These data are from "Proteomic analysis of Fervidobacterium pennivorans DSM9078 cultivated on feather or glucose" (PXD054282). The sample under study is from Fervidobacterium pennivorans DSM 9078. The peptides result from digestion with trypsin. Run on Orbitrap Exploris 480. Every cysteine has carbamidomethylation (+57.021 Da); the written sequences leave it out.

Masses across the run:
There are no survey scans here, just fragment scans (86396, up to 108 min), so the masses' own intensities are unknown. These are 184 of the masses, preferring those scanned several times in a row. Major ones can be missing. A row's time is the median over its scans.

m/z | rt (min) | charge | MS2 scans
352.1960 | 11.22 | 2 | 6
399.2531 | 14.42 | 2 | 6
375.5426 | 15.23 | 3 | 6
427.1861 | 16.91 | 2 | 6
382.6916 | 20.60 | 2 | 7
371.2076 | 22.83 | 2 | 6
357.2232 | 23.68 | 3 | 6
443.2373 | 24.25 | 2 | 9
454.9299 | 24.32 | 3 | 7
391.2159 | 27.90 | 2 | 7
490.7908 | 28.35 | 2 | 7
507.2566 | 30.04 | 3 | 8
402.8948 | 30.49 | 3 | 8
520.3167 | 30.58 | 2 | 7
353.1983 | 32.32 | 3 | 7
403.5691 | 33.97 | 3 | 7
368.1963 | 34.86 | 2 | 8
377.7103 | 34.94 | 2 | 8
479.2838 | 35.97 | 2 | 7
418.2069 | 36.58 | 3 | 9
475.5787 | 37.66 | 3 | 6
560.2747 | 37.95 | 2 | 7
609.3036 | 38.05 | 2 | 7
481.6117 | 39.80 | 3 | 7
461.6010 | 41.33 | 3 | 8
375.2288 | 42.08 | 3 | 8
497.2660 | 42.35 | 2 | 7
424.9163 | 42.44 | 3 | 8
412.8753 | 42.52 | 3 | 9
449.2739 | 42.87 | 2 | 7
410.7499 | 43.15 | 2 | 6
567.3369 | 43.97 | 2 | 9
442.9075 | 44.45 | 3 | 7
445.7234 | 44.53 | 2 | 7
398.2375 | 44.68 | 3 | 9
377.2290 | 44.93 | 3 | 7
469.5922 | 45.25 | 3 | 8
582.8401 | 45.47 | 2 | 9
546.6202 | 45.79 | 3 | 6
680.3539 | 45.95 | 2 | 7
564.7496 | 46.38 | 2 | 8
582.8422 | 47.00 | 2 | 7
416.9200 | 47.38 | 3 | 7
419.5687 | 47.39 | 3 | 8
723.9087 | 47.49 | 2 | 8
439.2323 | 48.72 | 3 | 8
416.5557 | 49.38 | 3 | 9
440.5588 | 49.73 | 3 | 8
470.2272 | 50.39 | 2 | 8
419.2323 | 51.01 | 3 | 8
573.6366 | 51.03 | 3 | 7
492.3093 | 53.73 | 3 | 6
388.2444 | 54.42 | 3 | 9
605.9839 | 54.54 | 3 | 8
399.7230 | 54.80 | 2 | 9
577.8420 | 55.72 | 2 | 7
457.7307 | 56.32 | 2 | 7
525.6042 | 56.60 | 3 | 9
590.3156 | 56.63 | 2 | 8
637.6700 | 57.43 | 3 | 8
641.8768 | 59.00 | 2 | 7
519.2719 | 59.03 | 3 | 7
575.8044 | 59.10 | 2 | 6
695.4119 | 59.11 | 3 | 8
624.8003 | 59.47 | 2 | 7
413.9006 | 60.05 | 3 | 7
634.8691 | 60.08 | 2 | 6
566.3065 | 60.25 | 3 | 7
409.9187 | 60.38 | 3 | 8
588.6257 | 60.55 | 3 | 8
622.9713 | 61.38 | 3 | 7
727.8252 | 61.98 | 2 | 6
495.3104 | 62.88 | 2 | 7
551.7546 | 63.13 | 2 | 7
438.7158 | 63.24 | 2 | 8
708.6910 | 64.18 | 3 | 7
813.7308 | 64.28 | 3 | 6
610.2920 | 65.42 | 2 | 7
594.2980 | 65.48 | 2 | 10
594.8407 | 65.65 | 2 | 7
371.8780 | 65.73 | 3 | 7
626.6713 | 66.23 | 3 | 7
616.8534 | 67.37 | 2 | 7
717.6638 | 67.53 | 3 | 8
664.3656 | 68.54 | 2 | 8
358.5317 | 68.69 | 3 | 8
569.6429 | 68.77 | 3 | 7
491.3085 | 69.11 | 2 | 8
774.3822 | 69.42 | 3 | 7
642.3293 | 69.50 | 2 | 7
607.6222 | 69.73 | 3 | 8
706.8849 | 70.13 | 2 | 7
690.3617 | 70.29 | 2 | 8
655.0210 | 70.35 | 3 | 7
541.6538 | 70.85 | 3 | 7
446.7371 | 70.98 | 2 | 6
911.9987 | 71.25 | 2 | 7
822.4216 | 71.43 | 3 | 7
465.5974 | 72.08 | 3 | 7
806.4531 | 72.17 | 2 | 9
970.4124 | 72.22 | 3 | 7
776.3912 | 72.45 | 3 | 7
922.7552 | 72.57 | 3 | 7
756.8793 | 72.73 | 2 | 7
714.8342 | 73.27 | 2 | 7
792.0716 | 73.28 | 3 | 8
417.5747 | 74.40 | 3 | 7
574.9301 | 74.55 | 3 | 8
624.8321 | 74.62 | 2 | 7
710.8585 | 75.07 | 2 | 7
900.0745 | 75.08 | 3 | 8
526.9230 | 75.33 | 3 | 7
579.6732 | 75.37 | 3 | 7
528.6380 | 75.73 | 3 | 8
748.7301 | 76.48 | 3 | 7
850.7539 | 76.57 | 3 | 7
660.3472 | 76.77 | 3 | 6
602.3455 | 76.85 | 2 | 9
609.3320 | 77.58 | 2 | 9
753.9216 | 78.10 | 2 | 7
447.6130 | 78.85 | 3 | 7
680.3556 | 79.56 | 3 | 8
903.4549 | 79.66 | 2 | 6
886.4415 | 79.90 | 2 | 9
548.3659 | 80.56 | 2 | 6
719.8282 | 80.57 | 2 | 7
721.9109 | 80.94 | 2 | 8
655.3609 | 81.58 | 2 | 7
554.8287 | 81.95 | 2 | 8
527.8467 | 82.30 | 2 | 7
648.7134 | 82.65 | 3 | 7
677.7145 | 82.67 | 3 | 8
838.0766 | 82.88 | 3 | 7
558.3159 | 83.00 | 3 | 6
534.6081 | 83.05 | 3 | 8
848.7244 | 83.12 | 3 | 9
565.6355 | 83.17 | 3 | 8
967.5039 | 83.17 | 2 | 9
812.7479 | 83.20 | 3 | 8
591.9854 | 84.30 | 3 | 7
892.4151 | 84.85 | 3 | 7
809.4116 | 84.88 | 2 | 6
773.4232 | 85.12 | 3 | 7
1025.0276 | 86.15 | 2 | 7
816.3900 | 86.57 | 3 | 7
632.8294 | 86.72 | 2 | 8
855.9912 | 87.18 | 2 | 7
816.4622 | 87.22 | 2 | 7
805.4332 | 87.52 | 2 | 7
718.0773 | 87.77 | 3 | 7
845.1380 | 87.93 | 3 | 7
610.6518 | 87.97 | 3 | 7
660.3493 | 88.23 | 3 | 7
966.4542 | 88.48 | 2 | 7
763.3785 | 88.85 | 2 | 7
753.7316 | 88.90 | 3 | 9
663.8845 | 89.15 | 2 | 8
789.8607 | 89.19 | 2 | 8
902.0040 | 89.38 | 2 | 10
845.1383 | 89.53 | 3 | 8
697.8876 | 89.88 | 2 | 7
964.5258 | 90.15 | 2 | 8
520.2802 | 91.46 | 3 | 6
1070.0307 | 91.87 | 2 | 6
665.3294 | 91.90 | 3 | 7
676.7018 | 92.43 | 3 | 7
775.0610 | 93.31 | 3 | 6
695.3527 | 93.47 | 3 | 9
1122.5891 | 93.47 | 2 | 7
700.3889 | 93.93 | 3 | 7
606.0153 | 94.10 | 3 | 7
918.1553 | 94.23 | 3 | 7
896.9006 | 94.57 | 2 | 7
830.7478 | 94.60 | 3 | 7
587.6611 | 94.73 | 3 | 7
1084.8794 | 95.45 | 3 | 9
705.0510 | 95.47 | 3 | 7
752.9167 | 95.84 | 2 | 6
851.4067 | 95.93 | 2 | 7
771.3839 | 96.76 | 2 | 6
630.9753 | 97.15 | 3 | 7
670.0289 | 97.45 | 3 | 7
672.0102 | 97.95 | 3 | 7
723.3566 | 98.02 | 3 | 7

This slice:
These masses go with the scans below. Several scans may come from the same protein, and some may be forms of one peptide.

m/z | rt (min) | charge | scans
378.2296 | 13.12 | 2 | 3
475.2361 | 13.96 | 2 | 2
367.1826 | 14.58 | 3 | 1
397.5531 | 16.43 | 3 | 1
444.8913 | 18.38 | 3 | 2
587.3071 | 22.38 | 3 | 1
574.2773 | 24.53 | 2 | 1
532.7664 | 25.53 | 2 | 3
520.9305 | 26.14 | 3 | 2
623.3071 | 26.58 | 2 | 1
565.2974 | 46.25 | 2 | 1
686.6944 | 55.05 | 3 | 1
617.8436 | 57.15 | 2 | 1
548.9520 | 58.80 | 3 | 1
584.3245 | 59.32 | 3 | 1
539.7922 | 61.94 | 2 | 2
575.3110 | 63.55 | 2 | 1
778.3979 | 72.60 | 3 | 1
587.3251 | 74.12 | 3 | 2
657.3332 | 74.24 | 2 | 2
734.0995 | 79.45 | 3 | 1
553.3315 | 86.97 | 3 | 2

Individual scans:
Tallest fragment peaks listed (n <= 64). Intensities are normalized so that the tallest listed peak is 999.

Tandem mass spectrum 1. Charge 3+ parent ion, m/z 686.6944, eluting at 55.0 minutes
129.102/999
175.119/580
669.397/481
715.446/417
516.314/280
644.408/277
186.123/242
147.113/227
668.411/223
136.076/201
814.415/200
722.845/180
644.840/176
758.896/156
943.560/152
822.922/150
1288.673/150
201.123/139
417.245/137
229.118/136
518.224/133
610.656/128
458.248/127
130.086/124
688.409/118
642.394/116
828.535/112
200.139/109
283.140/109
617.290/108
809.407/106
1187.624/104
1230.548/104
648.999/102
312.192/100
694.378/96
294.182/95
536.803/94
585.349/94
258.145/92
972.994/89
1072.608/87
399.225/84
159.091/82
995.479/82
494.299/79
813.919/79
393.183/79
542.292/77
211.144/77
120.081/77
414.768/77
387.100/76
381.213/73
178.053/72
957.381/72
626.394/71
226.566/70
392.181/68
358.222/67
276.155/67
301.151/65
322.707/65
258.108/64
Best hit: IDGKQEVTDEDIAKVIER
Confidence in the match: 0.99
Next best: none in contention
Source protein: ATPase with chaperone activity, ATP-binding subunit (Ferpe_0227, H9UA35)
Ion assignments: 175.119: y1; 417.245: y3; 516.314: y4; 644.408: y5; 322.707: y5^2; 715.446: y6; 828.535: y7; 414.768: y7^2; 943.560: y8; 1072.608: y9; 536.803: y9^2; 1187.624: y10; 1288.673: y11; 644.840: y11^2; 694.378: y12^2; 758.896: y13^2; 822.922: y14^2; 610.656: y16^3; 972.994: y17^2; 648.999: y17^3; 229.118: b2; 542.292: b5; 1230.548: b11; 626.394: y5-H2O; 813.919: y14-H2O^2; 814.415: y14-NH3^2; 201.123: a2; 258.145: a3; 186.123: int GK; 200.139: int AK; 258.108: int QE; 301.151: int DGK

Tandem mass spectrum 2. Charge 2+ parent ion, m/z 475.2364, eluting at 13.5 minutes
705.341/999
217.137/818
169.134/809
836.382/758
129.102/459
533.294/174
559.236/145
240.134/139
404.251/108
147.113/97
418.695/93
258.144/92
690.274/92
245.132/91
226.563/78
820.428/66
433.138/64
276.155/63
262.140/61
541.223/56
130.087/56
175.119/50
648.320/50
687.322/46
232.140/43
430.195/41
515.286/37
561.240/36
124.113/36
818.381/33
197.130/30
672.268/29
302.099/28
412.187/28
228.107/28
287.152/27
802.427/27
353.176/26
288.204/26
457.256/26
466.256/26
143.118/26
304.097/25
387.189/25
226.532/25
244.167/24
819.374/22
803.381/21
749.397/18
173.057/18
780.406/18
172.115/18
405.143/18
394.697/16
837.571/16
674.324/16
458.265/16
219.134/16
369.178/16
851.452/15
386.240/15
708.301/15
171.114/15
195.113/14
Best hit: IMGDEKEK
Confidence in the match: 0.99
Next best: none in contention
Source protein: ATPase with chaperone activity, ATP-binding subunit (Ferpe_0227, H9UA35)
Ion assignments: 147.113: y1; 276.155: y2; 404.251: y3; 533.294: y4; 648.320: y5; 705.341: y6; 353.176: y6^2; 836.382: y7; 418.695: y7^2; 245.132: b2; 674.324: b6; 129.102: y1-H2O; 130.087: y1-NH3; 258.144: y2-H2O; 386.240: y3-H2O; 515.286: y4-H2O; 217.137: a2; 173.057: int GD; 302.099: int GDE; 304.097: int MGD; 369.178: int EKE-H2O; 387.189: int EKE; 430.195: int GDEK; 433.138: int MGDE

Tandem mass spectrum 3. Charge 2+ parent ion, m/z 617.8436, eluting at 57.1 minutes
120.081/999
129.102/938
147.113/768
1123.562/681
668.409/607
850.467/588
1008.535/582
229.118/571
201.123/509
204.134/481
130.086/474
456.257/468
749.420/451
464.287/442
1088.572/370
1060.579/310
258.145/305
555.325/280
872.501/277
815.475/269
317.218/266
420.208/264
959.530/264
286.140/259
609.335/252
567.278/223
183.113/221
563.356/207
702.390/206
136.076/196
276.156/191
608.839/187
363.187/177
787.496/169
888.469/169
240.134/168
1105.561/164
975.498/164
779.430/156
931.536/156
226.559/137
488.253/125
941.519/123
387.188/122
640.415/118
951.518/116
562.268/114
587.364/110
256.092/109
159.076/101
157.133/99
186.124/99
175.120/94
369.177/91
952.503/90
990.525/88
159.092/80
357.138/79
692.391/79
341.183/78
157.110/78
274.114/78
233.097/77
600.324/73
Best hit: RLADVLFGSEK
Confidence in the match: 0.99
Next best: none in contention
Source protein: ATPase with chaperone activity, ATP-binding subunit (Ferpe_0227, H9UA35)
Ion assignments: 147.113: y1; 276.156: y2; 363.187: y3; 420.208: y4; 567.278: y5; 779.430: y7; 456.257: b4; 555.325: b5; 668.409: b6; 815.475: b7; 872.501: b8; 959.530: b9; 1088.572: b10; 129.102: y1-H2O; 130.086: y1-NH3; 258.145: y2-H2O; 941.519: b9-H2O; 640.415: a6; 931.536: a9; 1060.579: a10; 608.839: precursor-H2O^2; 609.335: precursor-NH3^2; 286.140: int ADV; 120.081: immonium F

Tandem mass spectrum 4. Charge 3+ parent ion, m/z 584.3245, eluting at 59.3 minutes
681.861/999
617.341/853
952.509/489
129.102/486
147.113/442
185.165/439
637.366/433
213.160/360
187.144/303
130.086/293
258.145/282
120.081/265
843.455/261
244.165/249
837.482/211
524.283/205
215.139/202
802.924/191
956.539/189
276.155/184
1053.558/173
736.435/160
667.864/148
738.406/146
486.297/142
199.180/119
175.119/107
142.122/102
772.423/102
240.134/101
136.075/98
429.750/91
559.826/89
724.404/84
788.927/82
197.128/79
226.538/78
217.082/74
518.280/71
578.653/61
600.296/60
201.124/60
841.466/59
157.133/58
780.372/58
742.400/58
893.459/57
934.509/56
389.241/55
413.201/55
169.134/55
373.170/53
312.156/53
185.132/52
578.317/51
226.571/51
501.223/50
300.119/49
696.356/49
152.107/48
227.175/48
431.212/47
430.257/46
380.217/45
Best hit: RRPYSVVLFDEIEK
Confidence in the match: 0.90
Next best: none in contention
Source protein: ATPase with chaperone activity, ATP-binding subunit (Ferpe_0227, H9UA35)
Ion assignments: 147.113: y1; 276.155: y2; 389.241: y3; 518.280: y4; 780.372: y6; 893.459: y7; 380.217: b6^2; 429.750: b7^2; 486.297: b8^2; 559.826: b9^2; 617.341: b10^2; 681.861: b11^2; 738.406: b12^2; 802.924: b13^2; 129.102: y1-H2O; 130.086: y1-NH3; 258.145: y2-H2O; 788.927: y13-H2O^2; 742.400: b6-NH3; 841.466: b7-NH3; 578.317: precursor-H2O^3; 185.165: int VL-CO; 213.160: int VL; 120.081: immonium F; 136.075: immonium Y; 578.653: precursor-H2O^3 M+1
Probable co-eluting peptide: LTDTVLSVYR/2 at m/z 583.82, with 175.119: y1; 215.139: b2; 431.212: b4; 524.283: y4; 637.366: y5; 736.435: y6; 837.482: y7; 952.509: y8; 1053.558: y9

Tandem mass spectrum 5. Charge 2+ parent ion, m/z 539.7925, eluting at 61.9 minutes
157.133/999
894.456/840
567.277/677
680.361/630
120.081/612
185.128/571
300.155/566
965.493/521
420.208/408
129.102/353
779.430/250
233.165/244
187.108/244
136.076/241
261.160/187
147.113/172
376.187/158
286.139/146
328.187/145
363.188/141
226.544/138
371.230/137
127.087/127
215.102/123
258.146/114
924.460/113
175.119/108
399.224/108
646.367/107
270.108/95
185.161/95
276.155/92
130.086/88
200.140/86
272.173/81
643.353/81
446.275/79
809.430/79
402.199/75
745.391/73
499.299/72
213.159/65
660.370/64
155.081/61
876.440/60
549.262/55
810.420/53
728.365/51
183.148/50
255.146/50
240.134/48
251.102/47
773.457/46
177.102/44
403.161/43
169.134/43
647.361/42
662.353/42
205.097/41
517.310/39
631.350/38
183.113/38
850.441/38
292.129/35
Compared with scan 3, the neutral mass is about 156.10 Da lighter. Recurring here: that scan's y1, y2, y3, y4, y5 and y7. Moved by the same mass: scan 3's b4 to 300.155 (b3 here), b5 to 399.224 (b4 here).
Best hit: LADVLFGSEK
Confidence in the match: 0.99
Next best: none in contention
Source protein: ATPase with chaperone activity, ATP-binding subunit (Ferpe_0227, H9UA35)
Ion assignments: 147.113: y1; 276.155: y2; 363.188: y3; 420.208: y4; 567.277: y5; 680.361: y6; 779.430: y7; 894.456: y8; 965.493: y9; 185.128: b2; 300.155: b3; 399.224: b4; 129.102: y1-H2O; 130.086: y1-NH3; 258.146: y2-H2O; 402.199: y4-H2O; 549.262: y5-H2O; 662.353: y6-H2O; 876.440: y8-H2O; 157.133: a2; 371.230: a4; 187.108: int DV-CO; 213.159: int VL; 215.102: int DV; 233.165: int LF-CO; 261.160: int LF; 286.139: int ADV; 292.129: int FGS; 328.187: int DVL; 120.081: immonium F
Probable co-eluting peptide: FGKIDVLVNNAGITR/3 at m/z 539.64, with 175.119: y1; 205.097: b2; 446.275: b4; 517.310: y5; 631.350: y6; 660.370: b6; 745.391: y7; 773.457: b7

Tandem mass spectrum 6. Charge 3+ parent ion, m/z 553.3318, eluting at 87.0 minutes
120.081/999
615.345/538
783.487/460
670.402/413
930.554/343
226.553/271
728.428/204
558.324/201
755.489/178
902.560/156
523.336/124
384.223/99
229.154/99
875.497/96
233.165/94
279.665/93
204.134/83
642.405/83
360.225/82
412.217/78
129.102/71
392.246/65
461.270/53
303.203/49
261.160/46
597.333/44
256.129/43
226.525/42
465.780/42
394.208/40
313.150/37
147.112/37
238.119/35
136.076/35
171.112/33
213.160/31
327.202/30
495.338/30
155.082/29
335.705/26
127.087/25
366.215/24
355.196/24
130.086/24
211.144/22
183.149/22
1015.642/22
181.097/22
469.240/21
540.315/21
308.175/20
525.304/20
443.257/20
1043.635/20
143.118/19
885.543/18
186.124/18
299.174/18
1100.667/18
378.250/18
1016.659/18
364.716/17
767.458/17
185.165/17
Best hit: RPLGVFLFLGPTGVGK
Confidence in the match: 0.99
Next best: none in contention
Source protein: ATPase with chaperone activity, ATP-binding subunit (Ferpe_0227, H9UA35)
Ion assignments: 147.112: y1; 204.134: y2; 303.203: y3; 360.225: y4; 461.270: y5; 558.324: y6; 279.665: y6^2; 615.345: y7; 308.175: y7^2; 728.428: y8; 364.716: y8^2; 875.497: y9; 523.336: b5; 670.402: b6; 335.705: b6^2; 783.487: b7; 392.246: b7^2; 930.554: b8; 465.780: b8^2; 1043.635: b9; 1100.667: b10; 129.102: y1-H2O; 130.086: y1-NH3; 186.124: y2-H2O; 443.257: y5-H2O; 540.315: y6-H2O; 597.333: y7-H2O; 299.174: y7-H2O^2; 495.338: a5; 642.405: a6; 755.489: a7; 902.560: a8; 1015.642: a9; 127.087: int GP-CO; 143.118: int LG-CO; 155.082: int GP; 171.112: int LG; 183.149: int PL-CO; 211.144: int PL; 233.165: int FL-CO; 238.119: int GPT-H2O; 256.129: int GPT; 261.160: int FL; 313.150: int GPTG; 355.196: int PTGV; 412.217: int PTGVG; 120.081: immonium F

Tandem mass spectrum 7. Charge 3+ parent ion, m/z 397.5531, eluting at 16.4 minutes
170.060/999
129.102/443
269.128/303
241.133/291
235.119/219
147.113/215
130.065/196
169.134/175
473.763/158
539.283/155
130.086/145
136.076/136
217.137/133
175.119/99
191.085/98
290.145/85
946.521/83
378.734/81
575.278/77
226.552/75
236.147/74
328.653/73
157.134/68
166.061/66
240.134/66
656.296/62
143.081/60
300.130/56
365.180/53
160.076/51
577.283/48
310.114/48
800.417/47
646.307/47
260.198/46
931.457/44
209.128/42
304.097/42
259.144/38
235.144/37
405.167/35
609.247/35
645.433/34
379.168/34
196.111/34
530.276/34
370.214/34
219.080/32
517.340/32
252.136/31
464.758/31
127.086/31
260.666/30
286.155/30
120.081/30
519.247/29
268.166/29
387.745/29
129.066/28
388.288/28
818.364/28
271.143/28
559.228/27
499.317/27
Relative to scan 2, the neutral mass is about 241.18 Da heavier. The peaks in common include that scan's y1. Moved by the same mass, divided by the ion's charge: that scan's y2 to 517.340 (y4 here), y3 to 645.433 (y5 here), y6 to 946.521 (y8 here), y6^2 to 473.763 (y8^2 here), y7^2 to 539.283 (y9^2 here).
Best hit: IMGDEKEKIK
Confidence in the match: 0.99
Next best: none in contention
Source protein: ATPase with chaperone activity, ATP-binding subunit (Ferpe_0227, H9UA35)
Ion assignments: 147.113: y1; 260.198: y2; 388.288: y3; 517.340: y4; 645.433: y5; 387.745: y6^2; 946.521: y8; 473.763: y8^2; 539.283: y9^2; 931.457: b8; 129.102: y1-H2O; 130.086: y1-NH3; 499.317: y4-H2O; 378.734: y6-H2O^2; 464.758: y8-H2O^2; 530.276: y9-H2O^2; 328.653: b6-H2O^2; 217.137: a2; 304.097: int MGD

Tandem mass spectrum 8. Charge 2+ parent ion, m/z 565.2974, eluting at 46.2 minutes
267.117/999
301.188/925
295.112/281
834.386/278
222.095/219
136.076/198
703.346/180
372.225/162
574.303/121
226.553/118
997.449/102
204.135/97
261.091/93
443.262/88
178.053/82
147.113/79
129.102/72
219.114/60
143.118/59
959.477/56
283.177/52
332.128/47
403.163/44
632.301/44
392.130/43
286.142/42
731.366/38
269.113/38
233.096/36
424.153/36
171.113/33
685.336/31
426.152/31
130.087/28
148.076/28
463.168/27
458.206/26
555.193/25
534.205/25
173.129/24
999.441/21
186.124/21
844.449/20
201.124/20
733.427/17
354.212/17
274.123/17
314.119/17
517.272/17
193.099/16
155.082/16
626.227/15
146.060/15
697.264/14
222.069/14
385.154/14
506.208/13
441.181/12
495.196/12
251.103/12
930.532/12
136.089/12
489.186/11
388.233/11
Best hit: AVDLVDEAAAR
Confidence in the match: 0.90
Next best: none in contention
Source protein: ATPase with chaperone activity, ATP-binding subunit (Ferpe_0227, H9UA35)
Ion assignments: 388.233: y4; 517.272: y5; 632.301: y6; 731.366: y7; 844.449: y8; 959.477: y9; 171.113: b2; 286.142: b3; 143.118: a2
Probable co-eluting peptide: MYMEMAAPGK/2 at m/z 564.75, with 147.113: y1; 204.135: y2; 295.112: b2; 301.188: y3; 372.225: y4; 426.152: b3; 443.262: y5; 555.193: b4; 574.303: y6; 703.346: y7; 834.386: y8; 997.449: y9

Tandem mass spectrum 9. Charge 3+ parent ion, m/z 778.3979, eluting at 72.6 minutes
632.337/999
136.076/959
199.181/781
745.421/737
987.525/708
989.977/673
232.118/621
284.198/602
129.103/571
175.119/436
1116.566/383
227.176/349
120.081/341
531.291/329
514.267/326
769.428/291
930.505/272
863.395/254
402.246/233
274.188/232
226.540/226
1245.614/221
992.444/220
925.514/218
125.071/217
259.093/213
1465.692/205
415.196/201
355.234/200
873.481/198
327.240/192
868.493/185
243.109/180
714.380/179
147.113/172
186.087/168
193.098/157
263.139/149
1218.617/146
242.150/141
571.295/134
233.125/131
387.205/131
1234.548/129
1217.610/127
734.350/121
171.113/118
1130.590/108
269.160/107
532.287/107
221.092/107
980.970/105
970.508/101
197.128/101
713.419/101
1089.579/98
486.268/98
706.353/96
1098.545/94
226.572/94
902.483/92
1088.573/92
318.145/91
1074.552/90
Best hit: LIGAPPGYVGYEEGGQLTEQVR
Confidence in the match: 0.99
Next best: none in contention
Source protein: ATPase with chaperone activity, ATP-binding subunit (Ferpe_0227, H9UA35)
Ion assignments: 175.119: y1; 274.188: y2; 402.246: y3; 531.291: y4; 632.337: y5; 745.421: y6; 873.481: y7; 930.505: y8; 987.525: y9; 1116.566: y10; 1245.614: y11; 1465.692: y13; 989.977: y18^2; 227.176: b2; 284.198: b3; 355.234: b4; 769.428: b8; 868.493: b9; 925.514: b10; 1088.573: b11; 1217.610: b12; 514.267: y4-NH3; 1098.545: y10-H2O; 980.970: y18-H2O^2; 199.181: a2; 327.240: a4; 171.113: int IG; 186.087: int GQ; 193.098: int GY-CO; 221.092: int GY; 242.150: int QL; 243.109: int GGQ; 259.093: int EE; 263.139: int YV; 318.145: int PGY; 415.196: int PPGY; 136.076: immonium Y; 1089.579: b11 M+1; 1218.617: b12 M+1

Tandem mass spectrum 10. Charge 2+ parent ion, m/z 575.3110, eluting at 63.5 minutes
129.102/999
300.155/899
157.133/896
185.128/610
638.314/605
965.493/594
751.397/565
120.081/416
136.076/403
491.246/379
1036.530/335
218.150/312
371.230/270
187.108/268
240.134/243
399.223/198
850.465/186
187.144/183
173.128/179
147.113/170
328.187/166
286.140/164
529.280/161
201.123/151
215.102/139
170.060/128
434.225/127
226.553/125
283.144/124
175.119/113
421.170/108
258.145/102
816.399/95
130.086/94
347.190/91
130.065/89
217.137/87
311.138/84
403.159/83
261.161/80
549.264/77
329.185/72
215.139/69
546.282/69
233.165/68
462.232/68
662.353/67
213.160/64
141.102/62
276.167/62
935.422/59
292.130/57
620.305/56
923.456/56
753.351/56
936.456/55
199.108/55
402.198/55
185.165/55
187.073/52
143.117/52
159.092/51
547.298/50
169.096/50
Relative to scan 5, this peptide measures about 71.04 Da heavier. The peaks in common include that scan's b2, b3 and b4. Shifted by that mass: scan 5's y1 to 218.150 (y2 here), y2 to 347.190 (y3 here), y3 to 434.225 (y4 here), y4 to 491.246 (y5 here), y5 to 638.314 (y6 here).
Best hit: LADVLFGSEKA
Confidence in the match: 0.99
Next best: none in contention
Source protein: ATPase with chaperone activity, ATP-binding subunit (Ferpe_0227, H9UA35)
Ion assignments: 218.150: y2; 347.190: y3; 434.225: y4; 491.246: y5; 638.314: y6; 751.397: y7; 850.465: y8; 965.493: y9; 1036.530: y10; 185.128: b2; 300.155: b3; 399.223: b4; 201.123: y2-NH3; 329.185: y3-H2O; 620.305: y6-H2O; 157.133: a2; 371.230: a4; 185.165: int VL-CO; 187.073: int AD; 187.108: int DV-CO; 213.160: int VL; 215.102: int DV; 233.165: int LF-CO; 240.134: int EK-H2O; 258.145: int EK; 261.161: int LF; 286.140: int ADV; 292.130: int FGS; 328.187: int DVL; 402.198: int GSEK; 421.170: int FGSE; 120.081: immonium F

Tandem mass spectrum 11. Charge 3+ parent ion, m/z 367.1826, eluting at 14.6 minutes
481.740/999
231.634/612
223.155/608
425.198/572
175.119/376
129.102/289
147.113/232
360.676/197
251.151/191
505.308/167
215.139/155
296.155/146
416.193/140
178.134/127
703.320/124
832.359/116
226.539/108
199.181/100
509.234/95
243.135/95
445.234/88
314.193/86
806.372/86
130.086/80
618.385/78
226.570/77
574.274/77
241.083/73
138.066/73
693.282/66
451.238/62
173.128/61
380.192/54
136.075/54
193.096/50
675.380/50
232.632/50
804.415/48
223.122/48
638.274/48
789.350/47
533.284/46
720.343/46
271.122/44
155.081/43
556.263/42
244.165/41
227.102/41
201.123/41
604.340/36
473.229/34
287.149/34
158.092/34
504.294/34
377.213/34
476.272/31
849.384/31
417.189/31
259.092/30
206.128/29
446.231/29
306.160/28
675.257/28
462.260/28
Best hit: HIEEEMRR
Confidence in the match: 0.99
Next best: none in contention
Source protein: ATPase with chaperone activity, ATP-binding subunit (Ferpe_0227, H9UA35)
Ion assignments: 175.119: y1; 462.260: y3; 231.634: y3^2; 296.155: y4^2; 720.343: y5; 360.676: y5^2; 849.384: y6; 425.198: y6^2; 481.740: y7^2; 251.151: b2; 380.192: b3; 509.234: b4; 638.274: b5; 158.092: y1-NH3; 314.193: y2-NH3; 445.234: y3-NH3; 223.122: y3-NH3^2; 574.274: y4-NH3; 287.149: y4-H2O^2; 703.320: y5-NH3; 832.359: y6-NH3; 416.193: y6-H2O^2; 473.229: y7-NH3^2; 223.155: a2; 215.139: int IE-CO; 241.083: int EE-H2O; 243.135: int IE; 259.092: int EE; 417.189: int EMR

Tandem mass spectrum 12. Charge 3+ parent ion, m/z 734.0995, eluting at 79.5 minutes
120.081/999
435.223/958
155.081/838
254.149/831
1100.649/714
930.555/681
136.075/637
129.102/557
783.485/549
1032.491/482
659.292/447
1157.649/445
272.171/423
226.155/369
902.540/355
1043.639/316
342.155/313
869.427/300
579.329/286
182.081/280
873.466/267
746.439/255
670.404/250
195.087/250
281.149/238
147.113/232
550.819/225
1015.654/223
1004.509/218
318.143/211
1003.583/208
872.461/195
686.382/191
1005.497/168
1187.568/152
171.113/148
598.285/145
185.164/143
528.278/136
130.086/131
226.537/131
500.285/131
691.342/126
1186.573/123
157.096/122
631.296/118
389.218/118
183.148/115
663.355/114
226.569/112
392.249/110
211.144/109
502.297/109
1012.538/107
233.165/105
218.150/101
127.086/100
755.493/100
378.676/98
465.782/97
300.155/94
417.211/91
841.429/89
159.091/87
Relative to scan 6, this peptide measures about 542.30 Da heavier. Recurring here: that scan's b6, b7, b7^2, b8, b8^2, b9, b10 and y1. Moved by the same mass, divided by the ion's charge: scan 6's y2 to 746.439 (y7 here), y5 to 1003.583 (y10 here), y6^2 to 550.819 (y11^2 here), y7 to 1157.649 (y12 here), y7^2 to 579.329 (y12^2 here).
Best hit: RPLGVFLFLGPTGVGKTELAK
Confidence in the match: 0.99
Next best: none in contention
Source protein: ATPase with chaperone activity, ATP-binding subunit (Ferpe_0227, H9UA35)
Ion assignments: 147.113: y1; 218.150: y2; 746.439: y7; 1003.583: y10; 502.297: y10^2; 550.819: y11^2; 1157.649: y12; 579.329: y12^2; 670.404: b6; 783.485: b7; 392.249: b7^2; 930.555: b8; 465.782: b8^2; 1043.639: b9; 1100.649: b10; 129.102: y1-H2O; 130.086: y1-NH3; 755.493: a7; 120.081: immonium F
Probable co-eluting peptide: IGEFM(ox)WSVVEPR/2 at m/z 733.36, with 171.113: b2; 272.171: y2; 300.155: b3; 500.285: y4; 686.382: y6; 872.461: y7

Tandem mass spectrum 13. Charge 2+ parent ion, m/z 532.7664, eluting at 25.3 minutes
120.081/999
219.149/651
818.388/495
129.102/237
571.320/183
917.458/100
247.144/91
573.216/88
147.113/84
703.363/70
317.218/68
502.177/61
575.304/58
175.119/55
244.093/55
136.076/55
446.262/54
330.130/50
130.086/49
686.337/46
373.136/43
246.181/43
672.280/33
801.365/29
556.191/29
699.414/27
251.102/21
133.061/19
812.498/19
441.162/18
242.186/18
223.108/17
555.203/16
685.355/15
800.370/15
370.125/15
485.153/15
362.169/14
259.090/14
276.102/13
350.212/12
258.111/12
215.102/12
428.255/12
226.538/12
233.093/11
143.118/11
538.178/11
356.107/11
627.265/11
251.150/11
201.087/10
Best hit: FVDQEEAVK
Confidence in the match: 0.99
Next best: none in contention
Source protein: ATPase with chaperone activity, ATP-binding subunit (Ferpe_0227, H9UA35)
Ion assignments: 147.113: y1; 246.181: y2; 317.218: y3; 446.262: y4; 575.304: y5; 703.363: y6; 818.388: y7; 917.458: y8; 247.144: b2; 362.169: b3; 129.102: y1-H2O; 130.086: y1-NH3; 685.355: y6-H2O; 686.337: y6-NH3; 801.365: y7-NH3; 219.149: a2; 201.087: int EA; 215.102: int VD; 244.093: int DQ; 258.111: int QE; 259.090: int EE; 330.130: int EEA; 373.136: int DQE; 502.177: int DQEE; 120.081: immonium F

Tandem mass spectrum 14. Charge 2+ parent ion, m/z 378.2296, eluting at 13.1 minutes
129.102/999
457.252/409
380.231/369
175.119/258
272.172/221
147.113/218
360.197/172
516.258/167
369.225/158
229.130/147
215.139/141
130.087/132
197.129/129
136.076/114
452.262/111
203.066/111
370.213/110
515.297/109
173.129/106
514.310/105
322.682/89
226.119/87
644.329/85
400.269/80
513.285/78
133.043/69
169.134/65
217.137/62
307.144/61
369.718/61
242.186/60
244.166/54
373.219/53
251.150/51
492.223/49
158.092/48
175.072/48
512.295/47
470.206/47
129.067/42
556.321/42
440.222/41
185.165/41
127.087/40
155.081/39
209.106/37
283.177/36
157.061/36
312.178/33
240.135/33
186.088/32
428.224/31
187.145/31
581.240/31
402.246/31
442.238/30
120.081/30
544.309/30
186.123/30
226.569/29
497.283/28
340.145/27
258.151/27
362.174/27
Best hit: AGIRNPK
Confidence in the match: 0.90
Next best: none in contention
Source protein: ATPase with chaperone activity, ATP-binding subunit (Ferpe_0227, H9UA35)
Ion assignments: 147.113: y1; 244.166: y2; 514.310: y4; 129.067: b2; 512.295: b5; 129.102: y1-H2O; 130.087: y1-NH3; 497.283: y4-NH3; 369.225: precursor-H2O^2; 369.718: precursor-NH3^2

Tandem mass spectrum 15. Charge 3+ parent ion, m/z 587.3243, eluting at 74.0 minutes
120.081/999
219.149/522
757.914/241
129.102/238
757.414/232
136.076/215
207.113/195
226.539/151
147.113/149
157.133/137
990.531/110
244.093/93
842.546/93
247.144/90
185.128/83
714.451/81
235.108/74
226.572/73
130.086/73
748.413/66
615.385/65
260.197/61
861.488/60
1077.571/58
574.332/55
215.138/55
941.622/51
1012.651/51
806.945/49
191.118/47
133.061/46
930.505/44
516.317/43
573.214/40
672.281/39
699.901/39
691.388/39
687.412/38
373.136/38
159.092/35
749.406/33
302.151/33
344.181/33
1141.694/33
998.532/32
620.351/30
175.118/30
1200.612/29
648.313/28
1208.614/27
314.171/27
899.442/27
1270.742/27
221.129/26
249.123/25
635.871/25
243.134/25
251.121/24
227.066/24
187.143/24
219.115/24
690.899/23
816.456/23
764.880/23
Against scan 13, this peptide measures about 695.43 Da heavier. The peaks in common include that scan's b2 and y1. Moved by the same mass: scan 13's y2 to 941.622 (y9 here), y3 to 1012.651 (y10 here), y4 to 1141.694 (y11 here), y5 to 1270.742 (y12 here).
Best hit: FVDQEEAVKVVANAIK
Confidence in the match: 0.99
Next best: none in contention
Source protein: ATPase with chaperone activity, ATP-binding subunit (Ferpe_0227, H9UA35)
Ion assignments: 147.113: y1; 260.197: y2; 516.317: y5; 615.385: y6; 714.451: y7; 842.546: y8; 941.622: y9; 1012.651: y10; 1141.694: y11; 1270.742: y12; 635.871: y12^2; 699.901: y13^2; 757.414: y14^2; 806.945: y15^2; 247.144: b2; 129.102: y1-H2O; 130.086: y1-NH3; 690.899: y13-H2O^2; 691.388: y13-NH3^2; 748.413: y14-H2O^2; 219.149: a2; 157.133: int AI-CO; 185.128: int AI; 244.093: int DQ; 373.136: int DQE; 120.081: immonium F; 757.914: y14^2 M+1
Probable co-eluting peptide: AYATFMFNELGDRVK/3 at m/z 587.96, with 235.108: b2; 574.332: y5; 687.412: y6; 816.456: y7; 930.505: y8; 1077.571: y9; 1208.614: y10

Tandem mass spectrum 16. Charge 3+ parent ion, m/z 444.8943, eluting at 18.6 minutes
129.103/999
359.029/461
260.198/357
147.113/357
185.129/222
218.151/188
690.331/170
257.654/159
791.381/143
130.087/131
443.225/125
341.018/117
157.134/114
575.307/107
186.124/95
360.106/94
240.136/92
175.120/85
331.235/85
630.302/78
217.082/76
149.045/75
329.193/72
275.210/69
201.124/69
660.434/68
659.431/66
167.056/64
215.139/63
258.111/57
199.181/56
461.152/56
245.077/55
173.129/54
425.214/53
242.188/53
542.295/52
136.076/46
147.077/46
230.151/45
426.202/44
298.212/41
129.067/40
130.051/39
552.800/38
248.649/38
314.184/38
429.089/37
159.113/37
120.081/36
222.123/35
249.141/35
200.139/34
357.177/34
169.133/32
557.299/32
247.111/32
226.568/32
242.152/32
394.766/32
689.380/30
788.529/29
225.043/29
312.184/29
Best hit: GKQEVTDEDIAK
Confidence in the match: 0.99
Next best: none in contention
Source protein: ATPase with chaperone activity, ATP-binding subunit (Ferpe_0227, H9UA35)
Ion assignments: 147.113: y1; 218.151: y2; 331.235: y3; 575.307: y5; 690.331: y6; 791.381: y7; 186.124: b2; 314.184: b3; 443.225: b4; 542.295: b5; 129.103: y1-H2O; 130.087: y1-NH3; 200.139: y2-H2O; 201.124: y2-NH3; 557.299: y5-H2O; 425.214: b4-H2O; 426.202: b4-NH3; 357.177: int QEV; 360.106: int DED; 461.152: int TDED

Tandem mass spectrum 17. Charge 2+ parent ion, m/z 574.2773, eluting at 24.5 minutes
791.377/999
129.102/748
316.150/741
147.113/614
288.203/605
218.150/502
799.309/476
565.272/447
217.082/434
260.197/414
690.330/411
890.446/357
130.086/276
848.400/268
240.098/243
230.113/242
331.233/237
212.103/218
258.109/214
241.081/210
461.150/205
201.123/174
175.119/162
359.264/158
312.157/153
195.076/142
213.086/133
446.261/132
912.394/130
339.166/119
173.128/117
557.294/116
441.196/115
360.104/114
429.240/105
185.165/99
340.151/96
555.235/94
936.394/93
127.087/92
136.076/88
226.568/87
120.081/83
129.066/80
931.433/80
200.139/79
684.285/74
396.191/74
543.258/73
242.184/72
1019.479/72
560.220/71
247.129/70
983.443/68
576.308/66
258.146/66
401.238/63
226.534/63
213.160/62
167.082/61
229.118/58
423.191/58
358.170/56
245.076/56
Relative to scan 16, this peptide measures about 185.12 Da lighter. The peaks in common include scan 16's y1, y2, y3, y6 and y7. Shifted by that mass: that scan's b4 to 258.109 (b2 here).
Best hit: QEVTDEDIAK
Confidence in the match: 0.99
Next best: none in contention
Source protein: ATPase with chaperone activity, ATP-binding subunit (Ferpe_0227, H9UA35)
Ion assignments: 147.113: y1; 218.150: y2; 331.233: y3; 446.261: y4; 690.330: y6; 791.377: y7; 396.191: y7^2; 890.446: y8; 1019.479: y9; 258.109: b2; 129.102: y1-H2O; 130.086: y1-NH3; 200.139: y2-H2O; 201.123: y2-NH3; 557.294: y5-H2O; 240.098: b2-H2O; 241.081: b2-NH3; 339.166: b3-H2O; 340.151: b3-NH3; 441.196: b4-NH3; 555.235: b5-H2O; 684.285: b6-H2O; 799.309: b7-H2O; 912.394: b8-H2O; 230.113: a2; 565.272: precursor-H2O^2; 217.082: int TD; 229.118: int EV; 245.076: int DE; 316.150: int VTD; 360.104: int DED; 461.150: int TDED

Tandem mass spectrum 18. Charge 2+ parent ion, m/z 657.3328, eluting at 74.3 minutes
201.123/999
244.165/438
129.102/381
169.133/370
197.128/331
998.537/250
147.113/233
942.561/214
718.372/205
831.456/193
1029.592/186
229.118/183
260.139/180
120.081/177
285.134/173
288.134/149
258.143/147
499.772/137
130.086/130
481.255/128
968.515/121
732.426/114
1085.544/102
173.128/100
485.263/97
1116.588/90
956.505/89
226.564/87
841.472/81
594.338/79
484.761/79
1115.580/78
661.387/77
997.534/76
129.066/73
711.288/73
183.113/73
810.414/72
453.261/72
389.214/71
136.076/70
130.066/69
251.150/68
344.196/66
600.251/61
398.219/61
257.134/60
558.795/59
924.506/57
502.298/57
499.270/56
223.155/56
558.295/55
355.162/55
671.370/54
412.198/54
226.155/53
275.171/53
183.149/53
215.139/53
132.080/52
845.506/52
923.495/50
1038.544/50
Best hit: DIEDGLENAIPK
Confidence in the match: 0.99
Next best: none in contention
Source protein: ATPase with chaperone activity, ATP-binding subunit (Ferpe_0227, H9UA35)
Ion assignments: 147.113: y1; 244.165: y2; 671.370: y6; 841.472: y8; 956.505: y9; 1085.544: y10; 229.118: b2; 129.102: y1-H2O; 130.086: y1-NH3; 226.155: y2-H2O; 201.123: a2

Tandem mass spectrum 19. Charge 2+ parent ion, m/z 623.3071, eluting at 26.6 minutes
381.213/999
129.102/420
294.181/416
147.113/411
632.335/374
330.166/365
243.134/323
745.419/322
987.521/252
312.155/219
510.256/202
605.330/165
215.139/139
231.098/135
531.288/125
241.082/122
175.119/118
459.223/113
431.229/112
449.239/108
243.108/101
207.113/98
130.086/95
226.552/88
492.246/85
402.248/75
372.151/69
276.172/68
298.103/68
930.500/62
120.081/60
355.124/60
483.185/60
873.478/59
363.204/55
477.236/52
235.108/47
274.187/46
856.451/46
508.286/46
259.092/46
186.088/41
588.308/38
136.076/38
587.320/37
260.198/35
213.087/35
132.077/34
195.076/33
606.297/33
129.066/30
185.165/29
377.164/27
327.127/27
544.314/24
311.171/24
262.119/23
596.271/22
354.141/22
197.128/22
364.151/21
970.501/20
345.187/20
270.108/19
Relative to scan 9, this peptide measures about 1087.57 Da lighter. The peaks in common include that scan's y2, y3, y4, y5, y6, y7, y8 and y9.
Best hit: EEGGQLTEQVR
Confidence in the match: 0.99
Next best: none in contention
Source protein: ATPase with chaperone activity, ATP-binding subunit (Ferpe_0227, H9UA35)
Ion assignments: 175.119: y1; 274.187: y2; 402.248: y3; 531.288: y4; 632.335: y5; 745.419: y6; 873.478: y7; 930.500: y8; 987.521: y9; 259.092: b2; 856.451: y7-NH3; 970.501: y9-NH3; 241.082: b2-H2O; 298.103: b3-H2O; 355.124: b4-H2O; 483.185: b5-H2O; 596.271: b6-H2O; 231.098: a2; 243.108: int GGQ; 372.151: int EGGQ

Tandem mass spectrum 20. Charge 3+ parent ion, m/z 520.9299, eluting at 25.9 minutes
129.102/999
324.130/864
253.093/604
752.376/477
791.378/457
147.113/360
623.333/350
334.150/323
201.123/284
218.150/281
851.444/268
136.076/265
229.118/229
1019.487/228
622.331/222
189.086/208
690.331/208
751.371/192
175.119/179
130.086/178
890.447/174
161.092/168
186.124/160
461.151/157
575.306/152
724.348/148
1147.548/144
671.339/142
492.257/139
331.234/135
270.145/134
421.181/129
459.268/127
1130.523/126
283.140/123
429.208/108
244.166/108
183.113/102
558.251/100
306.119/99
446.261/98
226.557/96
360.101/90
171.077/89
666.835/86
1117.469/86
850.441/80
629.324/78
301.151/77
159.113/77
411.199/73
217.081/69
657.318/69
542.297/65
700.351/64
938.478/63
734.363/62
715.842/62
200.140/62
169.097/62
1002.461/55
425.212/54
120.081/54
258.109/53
Against scan 16, the neutral mass is about 228.11 Da heavier. Recurring here: that scan's y1, y2, y3, y5, y6 and y7. Shifted by that mass: that scan's b3 to 542.297 (b5 here), b4 to 671.339 (b6 here).
Best hit: IDGKQEVTDEDIAK
Confidence in the match: 0.99
Next best: none in contention
Source protein: ATPase with chaperone activity, ATP-binding subunit (Ferpe_0227, H9UA35)
Ion assignments: 147.113: y1; 218.150: y2; 331.234: y3; 446.261: y4; 575.306: y5; 690.331: y6; 791.378: y7; 890.447: y8; 1019.487: y9; 1147.548: y10; 666.835: y12^2; 724.348: y13^2; 229.118: b2; 542.297: b5; 671.339: b6; 129.102: y1-H2O; 130.086: y1-NH3; 200.140: y2-H2O; 1002.461: y9-NH3; 1130.523: y10-NH3; 629.324: y11-H2O^2; 715.842: y13-NH3^2; 201.123: a2; 301.151: int DGK; 360.101: int DED; 429.208: int DGKQ; 461.151: int TDED
Probable co-eluting peptide: TSVEYAVNR/2 at m/z 519.76, with 175.119: y1; 189.086: b2; 459.268: y4; 622.331: y5; 751.371: y6; 850.441: y7

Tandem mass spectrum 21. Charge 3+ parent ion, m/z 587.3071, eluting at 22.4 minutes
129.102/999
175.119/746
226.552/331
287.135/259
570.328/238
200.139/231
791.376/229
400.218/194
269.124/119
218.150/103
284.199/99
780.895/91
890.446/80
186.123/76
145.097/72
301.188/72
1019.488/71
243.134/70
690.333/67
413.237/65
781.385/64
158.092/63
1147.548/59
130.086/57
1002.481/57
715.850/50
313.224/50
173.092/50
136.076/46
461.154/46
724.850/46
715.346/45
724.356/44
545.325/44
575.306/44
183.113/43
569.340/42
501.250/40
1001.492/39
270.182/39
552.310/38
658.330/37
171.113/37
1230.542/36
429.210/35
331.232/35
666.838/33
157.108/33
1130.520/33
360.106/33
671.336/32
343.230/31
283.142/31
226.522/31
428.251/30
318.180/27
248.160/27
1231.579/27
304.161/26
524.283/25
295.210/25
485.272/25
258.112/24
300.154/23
Against scan 20, this peptide measures about 199.13 Da heavier. The peaks in common include scan 20's y5, y6, y7, y8, y9, y10, y12^2 and y13^2. Moved by the same mass: that scan's b2 to 428.251 (b4 here).
Best hit: AKIDGKQEVTDEDIAK
Confidence in the match: 0.99
Next best: none in contention
Source protein: ATPase with chaperone activity, ATP-binding subunit (Ferpe_0227, H9UA35)
Ion assignments: 218.150: y2; 331.232: y3; 575.306: y5; 690.333: y6; 791.376: y7; 890.446: y8; 1019.488: y9; 1147.548: y10; 666.838: y12^2; 724.356: y13^2; 780.895: y14^2; 200.139: b2; 313.224: b3; 428.251: b4; 485.272: b5; 715.346: b13^2; 129.102: y1-H2O; 130.086: y1-NH3; 1001.492: y9-H2O; 501.250: y9-H2O^2; 1130.520: y10-NH3; 658.330: y12-NH3^2; 183.113: b2-NH3; 295.210: b3-H2O; 300.154: int DIA; 360.106: int DED; 429.210: int DGKQ; 461.154: int TDED; 715.850: b13^2 M+1

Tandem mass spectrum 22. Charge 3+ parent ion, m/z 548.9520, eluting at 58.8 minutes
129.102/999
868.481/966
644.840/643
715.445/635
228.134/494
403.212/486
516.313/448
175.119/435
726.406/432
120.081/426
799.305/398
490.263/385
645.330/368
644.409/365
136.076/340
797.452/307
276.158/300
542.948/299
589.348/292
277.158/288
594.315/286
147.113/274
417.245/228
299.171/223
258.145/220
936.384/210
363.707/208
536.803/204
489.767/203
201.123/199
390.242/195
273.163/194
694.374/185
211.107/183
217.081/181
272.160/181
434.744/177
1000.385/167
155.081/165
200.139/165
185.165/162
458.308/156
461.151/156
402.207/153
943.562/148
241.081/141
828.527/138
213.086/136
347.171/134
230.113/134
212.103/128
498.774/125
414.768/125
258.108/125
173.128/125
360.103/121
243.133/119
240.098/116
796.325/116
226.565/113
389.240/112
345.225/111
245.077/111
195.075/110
Relative to scan 1, the neutral mass is about 413.23 Da lighter. Recurring here: that scan's y5, y6, y7, y7^2, y8, y9^2, y11^2 and y12^2.
Best hit: QEVTDEDIAKVIER
Confidence in the match: 0.99
Next best: none in contention
Source protein: ATPase with chaperone activity, ATP-binding subunit (Ferpe_0227, H9UA35)
Ion assignments: 175.119: y1; 417.245: y3; 516.313: y4; 644.409: y5; 715.445: y6; 828.527: y7; 414.768: y7^2; 943.562: y8; 536.803: y9^2; 594.315: y10^2; 644.840: y11^2; 694.374: y12^2; 258.108: b2; 240.098: b2-H2O; 241.081: b2-NH3; 799.305: b7-H2O; 230.113: a2; 542.948: precursor-H2O^3; 360.103: int DED; 461.151: int TDED

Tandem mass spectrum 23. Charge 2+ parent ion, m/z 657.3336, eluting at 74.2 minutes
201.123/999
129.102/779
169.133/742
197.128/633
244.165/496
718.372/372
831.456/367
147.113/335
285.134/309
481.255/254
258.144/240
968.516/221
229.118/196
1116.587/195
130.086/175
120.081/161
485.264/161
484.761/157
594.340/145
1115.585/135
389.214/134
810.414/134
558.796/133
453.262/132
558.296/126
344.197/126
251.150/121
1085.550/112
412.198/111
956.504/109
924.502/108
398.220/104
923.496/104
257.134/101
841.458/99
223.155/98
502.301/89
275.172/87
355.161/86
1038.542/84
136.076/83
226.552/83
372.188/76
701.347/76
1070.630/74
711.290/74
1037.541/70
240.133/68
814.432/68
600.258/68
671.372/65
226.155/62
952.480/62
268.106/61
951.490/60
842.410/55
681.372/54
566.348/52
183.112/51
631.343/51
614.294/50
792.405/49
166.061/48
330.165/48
Same precursor as scan 18 and at about the same time. The peaks in common include that scan's b2, y1, y2, y6, y9 and y10.
Best hit: DIEDGLENAIPK
Confidence in the match: 0.80
Next best: none in contention
Source protein: ATPase with chaperone activity, ATP-binding subunit (Ferpe_0227, H9UA35), if the peptide is right
Ion assignments: 147.113: y1; 244.165: y2; 671.372: y6; 956.504: y9; 1085.550: y10; 229.118: b2; 129.102: y1-H2O; 130.086: y1-NH3; 226.155: y2-H2O; 201.123: a2; 330.165: a3

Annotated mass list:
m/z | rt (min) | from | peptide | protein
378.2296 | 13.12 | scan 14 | AGIRNPK | ATPase with chaperone activity, ATP-binding subunit (H9UA35)
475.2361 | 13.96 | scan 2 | IMGDEKEK | ATPase with chaperone activity, ATP-binding subunit (H9UA35)
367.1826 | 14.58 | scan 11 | HIEEEMRR | ATPase with chaperone activity, ATP-binding subunit (H9UA35)
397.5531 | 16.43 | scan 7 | IMGDEKEKIK | ATPase with chaperone activity, ATP-binding subunit (H9UA35)
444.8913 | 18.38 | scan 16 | GKQEVTDEDIAK | ATPase with chaperone activity, ATP-binding subunit (H9UA35)
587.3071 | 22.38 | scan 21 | AKIDGKQEVTDEDIAK | ATPase with chaperone activity, ATP-binding subunit (H9UA35)
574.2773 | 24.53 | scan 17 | QEVTDEDIAK | ATPase with chaperone activity, ATP-binding subunit (H9UA35)
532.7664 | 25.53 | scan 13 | FVDQEEAVK | ATPase with chaperone activity, ATP-binding subunit (H9UA35)
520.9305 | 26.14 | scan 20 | IDGKQEVTDEDIAK | ATPase with chaperone activity, ATP-binding subunit (H9UA35)
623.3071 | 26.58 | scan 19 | EEGGQLTEQVR | ATPase with chaperone activity, ATP-binding subunit (H9UA35)
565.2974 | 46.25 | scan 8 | AVDLVDEAAAR | ATPase with chaperone activity, ATP-binding subunit (H9UA35)
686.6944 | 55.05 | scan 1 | IDGKQEVTDEDIAKVIER | ATPase with chaperone activity, ATP-binding subunit (H9UA35)
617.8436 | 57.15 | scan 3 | RLADVLFGSEK | ATPase with chaperone activity, ATP-binding subunit (H9UA35)
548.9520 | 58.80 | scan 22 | QEVTDEDIAKVIER | ATPase with chaperone activity, ATP-binding subunit (H9UA35)
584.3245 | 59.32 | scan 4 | RRPYSVVLFDEIEK | ATPase with chaperone activity, ATP-binding subunit (H9UA35)
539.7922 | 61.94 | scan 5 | LADVLFGSEK | ATPase with chaperone activity, ATP-binding subunit (H9UA35)
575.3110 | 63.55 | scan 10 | LADVLFGSEKA | ATPase with chaperone activity, ATP-binding subunit (H9UA35)
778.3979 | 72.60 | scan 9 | LIGAPPGYVGYEEGGQLTEQVR | ATPase with chaperone activity, ATP-binding subunit (H9UA35)
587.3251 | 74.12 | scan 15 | FVDQEEAVKVVANAIK | ATPase with chaperone activity, ATP-binding subunit (H9UA35)
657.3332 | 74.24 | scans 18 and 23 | DIEDGLENAIPK | ATPase with chaperone activity, ATP-binding subunit (H9UA35)
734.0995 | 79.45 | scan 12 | RPLGVFLFLGPTGVGKTELAK | ATPase with chaperone activity, ATP-binding subunit (H9UA35)
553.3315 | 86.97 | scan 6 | RPLGVFLFLGPTGVGK | ATPase with chaperone activity, ATP-binding subunit (H9UA35)

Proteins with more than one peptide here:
- Scans 1, 2, 3, 4, 5, 6, 7, 8, 9, 10, 11, 12, 13, 14, 15, 16, 17, 18, 19, 20, 21 and 22: 22 peptides of ATPase with chaperone activity, ATP-binding subunit (Ferpe_0227, H9UA35). These scans cover residues 392-422, 431-440, 450-465, 469-508, 526-561 and 608-627 of its 739 residues. Scan 23 may belong here too.